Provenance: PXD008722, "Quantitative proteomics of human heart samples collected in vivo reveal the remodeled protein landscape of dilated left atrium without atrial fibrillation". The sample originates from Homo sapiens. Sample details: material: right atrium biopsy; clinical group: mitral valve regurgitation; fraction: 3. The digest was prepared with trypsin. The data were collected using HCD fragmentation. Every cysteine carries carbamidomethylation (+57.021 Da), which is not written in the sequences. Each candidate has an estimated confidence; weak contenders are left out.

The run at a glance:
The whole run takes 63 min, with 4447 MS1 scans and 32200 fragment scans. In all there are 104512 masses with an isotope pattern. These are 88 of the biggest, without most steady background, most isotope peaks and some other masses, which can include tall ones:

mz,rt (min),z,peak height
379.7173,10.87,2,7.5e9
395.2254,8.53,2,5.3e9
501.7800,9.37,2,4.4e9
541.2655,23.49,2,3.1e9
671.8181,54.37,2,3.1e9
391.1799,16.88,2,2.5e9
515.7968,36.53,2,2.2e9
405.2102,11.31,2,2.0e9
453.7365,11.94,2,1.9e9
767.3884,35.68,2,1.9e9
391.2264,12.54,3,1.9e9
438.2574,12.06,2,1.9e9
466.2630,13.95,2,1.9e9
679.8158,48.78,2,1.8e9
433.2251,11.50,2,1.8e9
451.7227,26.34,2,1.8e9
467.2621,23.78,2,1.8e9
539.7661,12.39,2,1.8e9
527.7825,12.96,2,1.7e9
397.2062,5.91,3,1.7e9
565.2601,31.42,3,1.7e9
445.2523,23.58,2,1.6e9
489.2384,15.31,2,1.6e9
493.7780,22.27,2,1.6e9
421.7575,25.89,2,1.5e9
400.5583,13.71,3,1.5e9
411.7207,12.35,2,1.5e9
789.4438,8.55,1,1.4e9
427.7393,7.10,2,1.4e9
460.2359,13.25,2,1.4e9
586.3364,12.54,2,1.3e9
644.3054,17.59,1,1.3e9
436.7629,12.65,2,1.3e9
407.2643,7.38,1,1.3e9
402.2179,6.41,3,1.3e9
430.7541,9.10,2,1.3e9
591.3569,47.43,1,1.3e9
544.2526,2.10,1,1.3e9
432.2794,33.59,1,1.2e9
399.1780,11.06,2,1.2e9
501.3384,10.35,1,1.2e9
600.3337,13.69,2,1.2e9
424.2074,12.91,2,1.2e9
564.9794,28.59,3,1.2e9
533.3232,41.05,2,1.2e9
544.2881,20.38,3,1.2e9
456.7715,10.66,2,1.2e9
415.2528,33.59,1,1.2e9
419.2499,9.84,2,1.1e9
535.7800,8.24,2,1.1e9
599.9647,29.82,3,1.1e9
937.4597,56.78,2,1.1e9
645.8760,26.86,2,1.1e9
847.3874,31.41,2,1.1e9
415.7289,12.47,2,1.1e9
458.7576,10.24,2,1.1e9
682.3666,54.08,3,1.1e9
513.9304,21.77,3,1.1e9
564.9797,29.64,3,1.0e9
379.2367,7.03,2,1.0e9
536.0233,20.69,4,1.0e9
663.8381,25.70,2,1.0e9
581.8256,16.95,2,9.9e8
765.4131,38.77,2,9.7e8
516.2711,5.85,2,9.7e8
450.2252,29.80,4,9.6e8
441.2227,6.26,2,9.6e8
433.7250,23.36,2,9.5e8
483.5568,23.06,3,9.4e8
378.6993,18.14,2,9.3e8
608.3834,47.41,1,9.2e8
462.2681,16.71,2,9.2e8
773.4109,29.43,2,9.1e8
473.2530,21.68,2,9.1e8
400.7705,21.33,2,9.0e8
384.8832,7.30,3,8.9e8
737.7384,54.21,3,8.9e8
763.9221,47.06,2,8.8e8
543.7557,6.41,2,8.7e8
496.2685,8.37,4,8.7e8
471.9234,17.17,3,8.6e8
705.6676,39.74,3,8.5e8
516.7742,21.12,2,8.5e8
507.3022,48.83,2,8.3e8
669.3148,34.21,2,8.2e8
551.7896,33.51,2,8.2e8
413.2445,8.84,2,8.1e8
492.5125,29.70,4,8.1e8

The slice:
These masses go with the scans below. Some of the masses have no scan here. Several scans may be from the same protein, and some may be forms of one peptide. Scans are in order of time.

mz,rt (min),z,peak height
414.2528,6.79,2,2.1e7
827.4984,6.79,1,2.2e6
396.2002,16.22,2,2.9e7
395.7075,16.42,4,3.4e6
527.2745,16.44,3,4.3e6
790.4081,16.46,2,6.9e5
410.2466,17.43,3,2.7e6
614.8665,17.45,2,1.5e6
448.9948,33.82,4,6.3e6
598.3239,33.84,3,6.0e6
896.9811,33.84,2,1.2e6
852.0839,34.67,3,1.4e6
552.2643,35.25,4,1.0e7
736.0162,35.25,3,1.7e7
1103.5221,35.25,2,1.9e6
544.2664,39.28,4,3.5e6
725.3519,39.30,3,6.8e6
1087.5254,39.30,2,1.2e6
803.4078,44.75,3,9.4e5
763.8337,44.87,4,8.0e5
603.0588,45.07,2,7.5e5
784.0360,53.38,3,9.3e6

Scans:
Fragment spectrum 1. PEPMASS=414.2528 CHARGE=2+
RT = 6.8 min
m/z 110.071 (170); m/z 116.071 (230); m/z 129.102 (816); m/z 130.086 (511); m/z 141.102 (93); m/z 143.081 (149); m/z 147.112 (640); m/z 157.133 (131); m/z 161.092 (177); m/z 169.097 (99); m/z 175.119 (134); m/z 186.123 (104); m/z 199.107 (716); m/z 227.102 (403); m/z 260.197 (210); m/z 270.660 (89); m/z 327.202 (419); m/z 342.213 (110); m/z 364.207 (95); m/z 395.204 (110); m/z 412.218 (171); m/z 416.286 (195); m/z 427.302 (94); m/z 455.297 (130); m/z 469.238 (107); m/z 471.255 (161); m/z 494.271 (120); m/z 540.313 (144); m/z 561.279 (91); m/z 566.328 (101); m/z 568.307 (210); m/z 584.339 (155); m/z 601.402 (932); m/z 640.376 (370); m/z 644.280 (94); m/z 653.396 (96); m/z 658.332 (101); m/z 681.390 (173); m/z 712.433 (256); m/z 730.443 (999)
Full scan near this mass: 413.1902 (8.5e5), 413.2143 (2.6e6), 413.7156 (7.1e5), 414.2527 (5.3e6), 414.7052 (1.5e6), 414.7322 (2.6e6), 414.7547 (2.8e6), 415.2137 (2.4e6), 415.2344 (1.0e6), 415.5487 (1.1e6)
Proposed peptide: PEGKGVLK - confident
Annotation: 129.102 is y_1-18, 130.086 is y_1-17, 147.112 is y_1, 186.123 is internal GK, 199.107 is a_2, 227.102 is b_2, 260.197 is y_2, 342.213 is internal GKGV, 412.218 is b_4, 416.286 is y_4, 469.238 is b_5, 540.313 is a_6, 568.307 is b_6, 601.402 is y_6, 653.396 is a_7, 681.390 is b_7, 712.433 is y_7-18, 730.443 is y_7

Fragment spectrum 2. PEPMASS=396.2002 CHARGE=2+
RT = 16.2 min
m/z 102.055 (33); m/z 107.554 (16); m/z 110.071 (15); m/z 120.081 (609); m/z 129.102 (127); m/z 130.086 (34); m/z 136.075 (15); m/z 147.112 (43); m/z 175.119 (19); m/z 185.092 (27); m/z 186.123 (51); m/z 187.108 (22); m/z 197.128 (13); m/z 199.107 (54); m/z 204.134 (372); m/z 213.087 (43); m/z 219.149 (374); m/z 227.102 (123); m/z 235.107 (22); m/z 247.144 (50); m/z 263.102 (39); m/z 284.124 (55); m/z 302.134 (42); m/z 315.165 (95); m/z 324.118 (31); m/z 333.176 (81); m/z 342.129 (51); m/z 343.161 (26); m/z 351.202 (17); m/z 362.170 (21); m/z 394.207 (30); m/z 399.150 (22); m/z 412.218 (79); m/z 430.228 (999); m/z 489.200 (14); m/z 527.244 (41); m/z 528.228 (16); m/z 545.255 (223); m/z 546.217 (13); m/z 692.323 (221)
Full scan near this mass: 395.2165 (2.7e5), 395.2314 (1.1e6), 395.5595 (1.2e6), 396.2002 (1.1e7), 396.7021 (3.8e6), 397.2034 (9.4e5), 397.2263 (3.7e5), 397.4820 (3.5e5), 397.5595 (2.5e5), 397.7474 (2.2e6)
Proposed peptide: VFDPEGK - confident
Annotation: 102.055 is Imm-E, 120.081 is Imm-F, 129.102 is y_1-18, 130.086 is y_1-17, 147.112 is y_1, 185.092 is internal DP-28, 186.123 is y_2-18, 187.108 is y_2-17, 199.107 is internal PE-28, 204.134 is y_2, 213.087 is internal DP, 219.149 is a_2, 227.102 is internal PE, 235.107 is internal FD-28, 247.144 is b_2, 263.102 is internal FD, 284.124 is internal PEG, 315.165 is y_3-18, 324.118 is internal DPE-18, 333.176 is y_3, 342.129 is internal DPE, 362.170 is b_3, 399.150 is internal DPEG, 412.218 is y_4-18, 430.228 is y_4, 489.200 is internal FDPE, 527.244 is y_5-18, 528.228 is y_5-17, 545.255 is y_5, 692.323 is y_6

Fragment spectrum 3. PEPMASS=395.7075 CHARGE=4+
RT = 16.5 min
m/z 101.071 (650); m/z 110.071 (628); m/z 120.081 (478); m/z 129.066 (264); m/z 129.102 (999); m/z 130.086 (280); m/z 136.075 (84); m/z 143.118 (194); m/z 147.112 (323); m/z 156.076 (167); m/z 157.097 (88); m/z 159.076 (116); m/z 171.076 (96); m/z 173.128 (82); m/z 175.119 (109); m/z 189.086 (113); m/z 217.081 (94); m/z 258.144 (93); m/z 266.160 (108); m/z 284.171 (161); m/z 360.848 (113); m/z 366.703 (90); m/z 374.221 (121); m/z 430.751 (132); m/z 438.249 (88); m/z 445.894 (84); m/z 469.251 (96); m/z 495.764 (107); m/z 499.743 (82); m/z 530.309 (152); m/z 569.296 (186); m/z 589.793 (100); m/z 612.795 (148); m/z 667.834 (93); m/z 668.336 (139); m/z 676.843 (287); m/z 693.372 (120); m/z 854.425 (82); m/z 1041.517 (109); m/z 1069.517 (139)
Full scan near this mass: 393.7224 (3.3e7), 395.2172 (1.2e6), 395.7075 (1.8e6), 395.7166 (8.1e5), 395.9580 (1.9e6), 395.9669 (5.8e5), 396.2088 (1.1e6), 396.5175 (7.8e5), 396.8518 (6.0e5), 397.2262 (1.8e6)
Proposed peptide: GAVGGTFDRLHNAHK - confident
Annotation: 101.071 is a_2, 110.071 is Imm-H, 120.081 is Imm-F, 129.066 is b_2, 129.102 is y_1-18, 130.086 is y_1-17, 147.112 is y_1, 157.097 is internal VG, 159.076 is internal GT, 266.160 is y_2-18, 284.171 is y_2, 438.249 is y_7(2+), 469.251 is y_4, 495.764 is y_8(2+), 569.296 is y_9(2+), 667.834 is y_12-18(2+), 668.336 is y_12-17(2+), 676.843 is y_12(2+)

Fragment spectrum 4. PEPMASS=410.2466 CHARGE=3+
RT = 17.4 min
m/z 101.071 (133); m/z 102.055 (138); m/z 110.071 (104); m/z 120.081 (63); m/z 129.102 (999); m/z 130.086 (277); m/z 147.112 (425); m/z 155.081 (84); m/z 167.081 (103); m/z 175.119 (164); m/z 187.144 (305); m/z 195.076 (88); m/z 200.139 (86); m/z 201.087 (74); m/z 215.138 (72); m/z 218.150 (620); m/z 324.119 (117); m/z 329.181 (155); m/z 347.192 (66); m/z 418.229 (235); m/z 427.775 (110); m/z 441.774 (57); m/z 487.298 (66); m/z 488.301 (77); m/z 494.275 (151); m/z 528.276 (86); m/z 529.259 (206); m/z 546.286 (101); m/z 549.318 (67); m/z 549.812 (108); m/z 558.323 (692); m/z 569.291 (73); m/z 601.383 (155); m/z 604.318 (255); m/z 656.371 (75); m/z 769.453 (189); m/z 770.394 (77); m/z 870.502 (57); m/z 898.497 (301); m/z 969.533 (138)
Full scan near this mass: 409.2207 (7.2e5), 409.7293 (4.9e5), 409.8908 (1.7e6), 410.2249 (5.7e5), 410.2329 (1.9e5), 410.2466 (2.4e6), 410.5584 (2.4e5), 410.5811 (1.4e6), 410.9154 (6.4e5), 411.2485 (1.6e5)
Proposed peptide: IKRLEELEAK - confident
Annotation: 102.055 is Imm-E, 129.102 is y_1-18, 130.086 is y_1-17, 147.112 is y_1, 200.139 is y_2-18, 201.087 is internal EA, 218.150 is y_2, 329.181 is y_3-18, 347.192 is y_3, 441.774 is b_7(2+), 494.275 is y_8(2+), 528.276 is internal RLEE, 549.318 is y_9-18(2+), 549.812 is y_9-17(2+), 558.323 is y_9(2+), 769.453 is b_6, 969.533 is y_8-18

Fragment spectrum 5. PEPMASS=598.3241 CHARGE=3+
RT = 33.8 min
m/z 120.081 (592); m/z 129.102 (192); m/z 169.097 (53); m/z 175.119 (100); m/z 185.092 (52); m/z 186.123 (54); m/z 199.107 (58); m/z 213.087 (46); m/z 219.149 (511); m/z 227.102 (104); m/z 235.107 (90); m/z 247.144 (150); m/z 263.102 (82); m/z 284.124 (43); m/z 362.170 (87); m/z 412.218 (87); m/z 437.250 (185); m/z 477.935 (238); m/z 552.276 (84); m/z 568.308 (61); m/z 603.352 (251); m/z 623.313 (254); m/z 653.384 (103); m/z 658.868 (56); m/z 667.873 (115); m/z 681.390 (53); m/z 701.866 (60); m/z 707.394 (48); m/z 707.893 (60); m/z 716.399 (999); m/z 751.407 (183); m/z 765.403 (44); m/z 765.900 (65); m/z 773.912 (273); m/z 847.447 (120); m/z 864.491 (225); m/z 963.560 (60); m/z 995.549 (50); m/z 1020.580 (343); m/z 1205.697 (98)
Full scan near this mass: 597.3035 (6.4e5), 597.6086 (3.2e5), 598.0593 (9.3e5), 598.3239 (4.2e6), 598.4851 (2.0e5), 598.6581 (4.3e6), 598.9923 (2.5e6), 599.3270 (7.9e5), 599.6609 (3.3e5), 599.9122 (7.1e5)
Relative to scan 2, the neutral mass is about 1001.56 Da heavier. Shared peaks include scan 2's b_2 and b_3. Moved by the same mass: scan 2's y_2 to 1205.697 (y_11 here).
Proposed peptide: VFDPEGKGVLKADYVR - confident
Annotation: 120.081 is Imm-F, 175.119 is y_1, 185.092 is internal DP-28, 186.123 is internal GK, 199.107 is internal PE-28, 213.087 is internal DP, 219.149 is a_2, 227.102 is internal PE, 235.107 is internal FD-28, 247.144 is b_2, 263.102 is internal FD, 284.124 is internal PEG, 362.170 is b_3, 412.218 is internal PEGK, 437.250 is y_3, 477.935 is y_13(3+), 552.276 is y_4, 568.308 is internal PEGKGV, 603.352 is y_11(2+), 623.313 is y_5, 658.868 is y_12-18(2+), 667.873 is y_12(2+), 707.394 is y_13-18(2+), 707.893 is y_13-18(2+) M+1, 716.399 is y_13(2+), 751.407 is y_6, 765.403 is y_14-17(2+), 765.900 is y_14-17(2+) M+1, 773.912 is y_14(2+), 847.447 is y_15(2+), 864.491 is y_7, 963.560 is y_8, 1020.580 is y_9, 1205.697 is y_11

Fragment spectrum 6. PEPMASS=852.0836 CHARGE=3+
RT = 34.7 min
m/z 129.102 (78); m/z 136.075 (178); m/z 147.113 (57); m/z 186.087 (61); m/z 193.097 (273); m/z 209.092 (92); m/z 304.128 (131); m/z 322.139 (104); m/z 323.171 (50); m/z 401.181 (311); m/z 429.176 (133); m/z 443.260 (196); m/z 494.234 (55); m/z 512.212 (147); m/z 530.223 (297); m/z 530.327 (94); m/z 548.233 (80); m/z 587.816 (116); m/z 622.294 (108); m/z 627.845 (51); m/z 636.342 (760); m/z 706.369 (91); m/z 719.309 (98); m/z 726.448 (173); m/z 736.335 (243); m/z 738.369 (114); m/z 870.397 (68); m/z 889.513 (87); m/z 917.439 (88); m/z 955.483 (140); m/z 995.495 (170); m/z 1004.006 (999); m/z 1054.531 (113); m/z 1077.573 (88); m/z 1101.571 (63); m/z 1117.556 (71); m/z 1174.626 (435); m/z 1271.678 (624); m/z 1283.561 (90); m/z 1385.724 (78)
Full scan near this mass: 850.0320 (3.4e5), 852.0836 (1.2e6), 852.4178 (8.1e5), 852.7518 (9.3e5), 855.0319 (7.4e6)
Proposed peptide: EPGYTPPGAGNQNPPGMYPVTGPKK - confident
Annotation: 129.102 is y_1-18, 136.075 is Imm-Y, 147.113 is y_1, 186.087 is internal GAG, 209.092 is b_2-18, 304.128 is internal GYT-18, 322.139 is internal GYT, 323.171 is internal PPGA, 429.176 is b_4-18, 494.234 is internal PPGAGN, 530.223 is b_5-18, 530.327 is y_5, 548.233 is b_5, 587.816 is y_11(2+), 636.342 is y_12(2+), 726.448 is y_7, 870.397 is b_9, 889.513 is y_8, 955.483 is y_19(2+), 995.495 is y_20-17(2+), 1004.006 is y_20(2+), 1054.531 is y_21(2+), 1077.573 is y_10, 1174.626 is y_11, 1271.678 is y_12, 1283.561 is b_13, 1385.724 is y_13

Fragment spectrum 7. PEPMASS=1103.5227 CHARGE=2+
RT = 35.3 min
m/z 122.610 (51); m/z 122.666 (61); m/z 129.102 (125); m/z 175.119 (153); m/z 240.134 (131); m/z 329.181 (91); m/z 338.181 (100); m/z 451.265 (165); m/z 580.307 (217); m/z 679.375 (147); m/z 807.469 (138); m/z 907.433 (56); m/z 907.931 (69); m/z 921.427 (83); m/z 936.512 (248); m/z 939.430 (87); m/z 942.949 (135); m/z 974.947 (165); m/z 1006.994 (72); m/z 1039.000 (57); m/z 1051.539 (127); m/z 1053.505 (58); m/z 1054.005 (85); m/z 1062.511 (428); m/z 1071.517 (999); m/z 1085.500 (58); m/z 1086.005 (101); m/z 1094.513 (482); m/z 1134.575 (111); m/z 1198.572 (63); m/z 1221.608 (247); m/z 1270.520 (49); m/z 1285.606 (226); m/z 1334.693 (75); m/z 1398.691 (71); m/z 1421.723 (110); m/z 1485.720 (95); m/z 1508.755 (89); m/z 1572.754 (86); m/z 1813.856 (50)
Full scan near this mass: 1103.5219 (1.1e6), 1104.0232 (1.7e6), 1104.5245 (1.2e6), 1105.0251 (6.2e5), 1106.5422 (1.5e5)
Proposed peptide: EKASW[Dioxidation]SSLSM[Oxidation]DEKVELYR - probable
Annotation: 175.119 is y_1, 240.134 is b_2-18, 329.181 is b_3, 338.181 is y_2, 451.265 is y_3, 580.307 is y_4, 679.375 is y_5, 807.469 is y_6, 907.433 is y_15-64(2+), 907.931 is y_15-64(2+) M+1, 921.427 is b_8, 936.512 is y_7, 939.430 is y_15(2+), 942.949 is y_16-64(2+), 974.947 is y_16(2+), 1006.994 is y_17-64(2+), 1039.000 is y_17(2+), 1051.539 is y_8, 1071.517 is prec-64(2+), 1094.513 is prec-18(2+), 1134.575 is y_9-64, 1198.572 is y_9, 1221.608 is y_10-64, 1270.520 is b_11, 1285.606 is y_10, 1334.693 is y_11-64, 1398.691 is y_11, 1421.723 is y_12-64, 1485.720 is y_12, 1508.755 is y_13-64, 1572.754 is y_13, 1813.856 is y_15-64

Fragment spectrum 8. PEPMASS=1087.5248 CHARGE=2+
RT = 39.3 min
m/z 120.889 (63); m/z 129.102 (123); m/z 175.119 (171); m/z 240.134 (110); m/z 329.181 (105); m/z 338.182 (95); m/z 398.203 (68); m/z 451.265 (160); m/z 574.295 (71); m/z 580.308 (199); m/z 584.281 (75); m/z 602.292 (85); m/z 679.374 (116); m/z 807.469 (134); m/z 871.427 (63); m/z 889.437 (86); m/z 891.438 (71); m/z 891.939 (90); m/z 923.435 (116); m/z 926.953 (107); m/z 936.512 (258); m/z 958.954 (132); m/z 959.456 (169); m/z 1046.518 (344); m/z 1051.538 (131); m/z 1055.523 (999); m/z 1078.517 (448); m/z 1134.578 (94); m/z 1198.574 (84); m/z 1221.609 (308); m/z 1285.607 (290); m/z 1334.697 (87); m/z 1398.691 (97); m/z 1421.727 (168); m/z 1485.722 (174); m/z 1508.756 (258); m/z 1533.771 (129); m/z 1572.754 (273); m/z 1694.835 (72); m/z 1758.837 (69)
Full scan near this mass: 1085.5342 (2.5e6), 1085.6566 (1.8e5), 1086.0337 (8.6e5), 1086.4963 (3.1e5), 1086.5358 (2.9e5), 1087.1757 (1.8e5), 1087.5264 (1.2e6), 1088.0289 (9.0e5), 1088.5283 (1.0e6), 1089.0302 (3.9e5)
Relative to scan 7, the neutral mass is about 32.00 Da lighter. Shared peaks include that scan's y_6, y_7, y_8, y_9, y_10, y_11, y_12 and y_13. Shifted by that mass, divided by the ion's charge: that scan's b_8 to 889.437, y_15(2+) to 923.435, y_16(2+) to 958.954.
Proposed peptide: EKASWSSLSM[Oxidation]DEKVELYR - confident
Annotation: 175.119 is y_1, 240.134 is b_2-18, 329.181 is b_3, 338.182 is y_2, 398.203 is b_4-18, 451.265 is y_3, 574.295 is a_5, 580.308 is y_4, 584.281 is b_5-18, 602.292 is b_5, 679.374 is y_5, 807.469 is y_6, 871.427 is b_8-18, 889.437 is b_8, 891.438 is y_15-64(2+), 891.939 is y_15-64(2+) M+1, 923.435 is y_15(2+), 926.953 is y_16-64(2+), 936.512 is y_7, 958.954 is y_16(2+), 959.456 is y_16(2+) M+1, 1051.538 is y_8, 1055.523 is prec-64(2+), 1078.517 is prec-18(2+), 1134.578 is y_9-64, 1198.574 is y_9, 1221.609 is y_10-64, 1285.607 is y_10, 1334.697 is y_11-64, 1398.691 is y_11, 1421.727 is y_12-64, 1485.722 is y_12, 1508.756 is y_13-64, 1572.754 is y_13, 1694.835 is y_14-64, 1758.837 is y_14

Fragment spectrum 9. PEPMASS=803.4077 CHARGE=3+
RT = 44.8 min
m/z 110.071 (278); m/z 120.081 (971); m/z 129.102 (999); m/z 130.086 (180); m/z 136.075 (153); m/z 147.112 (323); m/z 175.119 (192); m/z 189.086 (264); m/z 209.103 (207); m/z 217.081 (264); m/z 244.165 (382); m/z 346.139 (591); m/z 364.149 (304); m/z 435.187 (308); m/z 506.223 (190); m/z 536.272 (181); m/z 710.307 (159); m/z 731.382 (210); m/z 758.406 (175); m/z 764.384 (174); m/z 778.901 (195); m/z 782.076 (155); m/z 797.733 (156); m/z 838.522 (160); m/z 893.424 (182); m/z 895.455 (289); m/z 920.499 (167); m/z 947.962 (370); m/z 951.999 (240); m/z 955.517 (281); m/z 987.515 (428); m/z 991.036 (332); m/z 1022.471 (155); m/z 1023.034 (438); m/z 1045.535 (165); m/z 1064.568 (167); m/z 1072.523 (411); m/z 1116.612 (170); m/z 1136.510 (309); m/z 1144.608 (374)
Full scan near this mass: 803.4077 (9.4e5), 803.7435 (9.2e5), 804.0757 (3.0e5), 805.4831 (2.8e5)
Proposed peptide: DTFAALGRVNVKNEEIDEM[Oxidation]IK - confident
Annotation: 120.081 is Imm-F, 129.102 is y_1-18, 130.086 is y_1-17, 147.112 is y_1, 189.086 is a_2, 217.081 is b_2, 346.139 is b_3-18, 364.149 is b_3, 435.187 is b_4, 506.223 is b_5, 536.272 is y_4, 731.382 is y_19(3+), 764.384 is y_6, 782.076 is prec-64(3+), 797.733 is prec-17(3+), 893.424 is y_7, 895.455 is y_15(2+), 951.999 is y_16(2+), 955.517 is y_17-64(2+), 987.515 is y_17(2+), 991.036 is y_18-64(2+), 1022.471 is y_8, 1023.034 is y_18(2+), 1045.535 is b_10, 1116.612 is a_11, 1136.510 is y_9, 1144.608 is b_11

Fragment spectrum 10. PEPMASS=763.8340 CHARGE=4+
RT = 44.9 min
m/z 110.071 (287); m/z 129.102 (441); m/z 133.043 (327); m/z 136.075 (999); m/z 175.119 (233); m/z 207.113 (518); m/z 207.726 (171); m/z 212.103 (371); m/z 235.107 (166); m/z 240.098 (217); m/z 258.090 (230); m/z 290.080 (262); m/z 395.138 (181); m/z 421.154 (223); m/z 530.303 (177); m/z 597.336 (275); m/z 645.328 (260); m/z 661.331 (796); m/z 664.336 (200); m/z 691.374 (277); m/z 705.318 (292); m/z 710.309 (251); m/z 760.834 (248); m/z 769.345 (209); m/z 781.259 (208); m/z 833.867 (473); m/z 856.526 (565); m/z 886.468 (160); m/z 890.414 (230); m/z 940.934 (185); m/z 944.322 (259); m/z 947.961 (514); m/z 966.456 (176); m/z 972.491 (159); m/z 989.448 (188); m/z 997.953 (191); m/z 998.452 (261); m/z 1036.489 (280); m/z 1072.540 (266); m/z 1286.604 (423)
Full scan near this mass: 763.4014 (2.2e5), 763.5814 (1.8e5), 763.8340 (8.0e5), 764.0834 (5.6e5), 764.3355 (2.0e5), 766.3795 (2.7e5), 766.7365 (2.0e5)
Proposed peptide: AYCEPCYINTLEQCNVCSKPIM[Oxidation]ER with an M+1 precursor - probable
Annotation: 133.043 is Imm-C(cam), 136.075 is Imm-Y, 175.119 is y_1, 207.113 is a_2, 235.107 is b_2, 258.090 is internal PC, 290.080 is internal CE, 395.138 is b_3, 421.154 is internal PCY, 597.336 is y_5-64, 661.331 is y_5, 705.318 is y_11(2+), 760.834 is y_12-17(2+), 769.345 is y_12(2+), 781.259 is b_6, 833.867 is y_13(2+), 890.414 is y_14(2+), 940.934 is y_15(2+), 944.322 is b_7, 972.491 is y_8-64, 989.448 is y_16-17(2+), 997.953 is y_16(2+), 998.452 is y_16(2+) M+1, 1036.489 is y_8

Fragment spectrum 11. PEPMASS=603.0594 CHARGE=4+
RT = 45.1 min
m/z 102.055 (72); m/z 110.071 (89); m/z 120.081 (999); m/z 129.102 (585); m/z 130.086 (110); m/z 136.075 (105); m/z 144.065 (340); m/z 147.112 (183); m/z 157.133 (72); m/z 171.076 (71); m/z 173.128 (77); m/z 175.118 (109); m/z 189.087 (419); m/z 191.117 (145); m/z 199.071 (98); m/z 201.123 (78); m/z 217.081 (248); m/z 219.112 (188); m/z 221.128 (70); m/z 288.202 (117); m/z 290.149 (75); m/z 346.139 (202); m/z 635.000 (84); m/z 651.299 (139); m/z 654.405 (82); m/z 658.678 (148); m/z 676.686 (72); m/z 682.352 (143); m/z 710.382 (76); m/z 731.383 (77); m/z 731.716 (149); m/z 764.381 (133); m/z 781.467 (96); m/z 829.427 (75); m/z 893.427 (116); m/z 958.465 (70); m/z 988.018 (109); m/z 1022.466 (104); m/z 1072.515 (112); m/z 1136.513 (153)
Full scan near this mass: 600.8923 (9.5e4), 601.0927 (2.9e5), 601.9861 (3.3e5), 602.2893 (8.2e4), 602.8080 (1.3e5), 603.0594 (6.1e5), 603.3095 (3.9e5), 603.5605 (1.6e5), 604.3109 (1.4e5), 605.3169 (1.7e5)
Proposed peptide: DTFAALGRVNVKNEEIDEM[Oxidation]IK with an M+1 precursor - confident
Annotation: 102.055 is Imm-E, 120.081 is Imm-F, 129.102 is y_1-18, 130.086 is y_1-17, 147.112 is y_1, 189.087 is a_2, 191.117 is internal FA-28, 199.071 is b_2-18, 217.081 is b_2, 219.112 is internal FA, 290.149 is internal FAA, 346.139 is b_3-18, 635.000 is y_16(3+), 651.299 is y_5, 658.678 is y_17(3+), 731.383 is y_19(3+), 731.716 is y_19(3+) M+1, 764.381 is y_6, 829.427 is y_7-64, 893.427 is y_7, 958.465 is y_8-64, 1022.466 is y_8, 1072.515 is y_9-64, 1136.513 is y_9

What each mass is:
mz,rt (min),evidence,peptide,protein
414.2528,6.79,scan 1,PEGKGVLK,MYL2
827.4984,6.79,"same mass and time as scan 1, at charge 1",PEGKGVLK,MYL2
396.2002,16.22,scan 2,VFDPEGK,MYL2
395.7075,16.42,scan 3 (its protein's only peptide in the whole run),GAVGGTFDRLHNAHK,COASY (rests on one peptide)
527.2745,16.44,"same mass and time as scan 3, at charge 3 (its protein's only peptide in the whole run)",GAVGGTFDRLHNAHK,COASY (rests on one peptide)
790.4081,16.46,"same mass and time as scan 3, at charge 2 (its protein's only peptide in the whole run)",GAVGGTFDRLHNAHK,COASY (rests on one peptide)
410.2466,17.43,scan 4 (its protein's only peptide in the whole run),IKRLEELEAK,EIF5B (rests on one peptide)
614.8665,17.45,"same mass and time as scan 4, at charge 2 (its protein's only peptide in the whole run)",IKRLEELEAK,EIF5B (rests on one peptide)
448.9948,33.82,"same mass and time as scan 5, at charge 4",VFDPEGKGVLKADYVR,MYL2
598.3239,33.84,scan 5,VFDPEGKGVLKADYVR,MYL2
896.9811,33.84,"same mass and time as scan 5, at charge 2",VFDPEGKGVLKADYVR,MYL2
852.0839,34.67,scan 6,EPGYTPPGAGNQNPPGMYPVTGPKK,LPP
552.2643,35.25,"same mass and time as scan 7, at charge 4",EKASW[Dioxidation]SSLSM[Oxidation]DEKVELYR,COX4I1
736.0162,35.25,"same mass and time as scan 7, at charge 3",EKASW[Dioxidation]SSLSM[Oxidation]DEKVELYR,COX4I1
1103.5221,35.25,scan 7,EKASW[Dioxidation]SSLSM[Oxidation]DEKVELYR,COX4I1
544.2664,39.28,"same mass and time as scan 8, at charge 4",EKASWSSLSM[Oxidation]DEKVELYR,COX4I1
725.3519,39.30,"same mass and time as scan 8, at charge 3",EKASWSSLSM[Oxidation]DEKVELYR,COX4I1
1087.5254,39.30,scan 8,EKASWSSLSM[Oxidation]DEKVELYR,COX4I1
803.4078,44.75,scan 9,DTFAALGRVNVKNEEIDEM[Oxidation]IK,MYL2
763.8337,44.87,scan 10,AYCEPCYINTLEQCNVCSKPIM[Oxidation]ER with an M+1 precursor,LPP
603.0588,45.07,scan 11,DTFAALGRVNVKNEEIDEM[Oxidation]IK with an M+1 precursor,MYL2
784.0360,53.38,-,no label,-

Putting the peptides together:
- Scans 1, 2, 5, 9 and 11: 4 peptides of Myosin regulatory light chain 2, ventricular/cardiac muscle isoform (MYL2, P10916). These scans cover residues 51-71 and 105-120 of its 166 residues.
- Scans 6 and 10: 2 peptides of Lipoma-preferred partner (LPP, Q93052). These scans cover residues 329-353 and 463-486 of its 612 residues.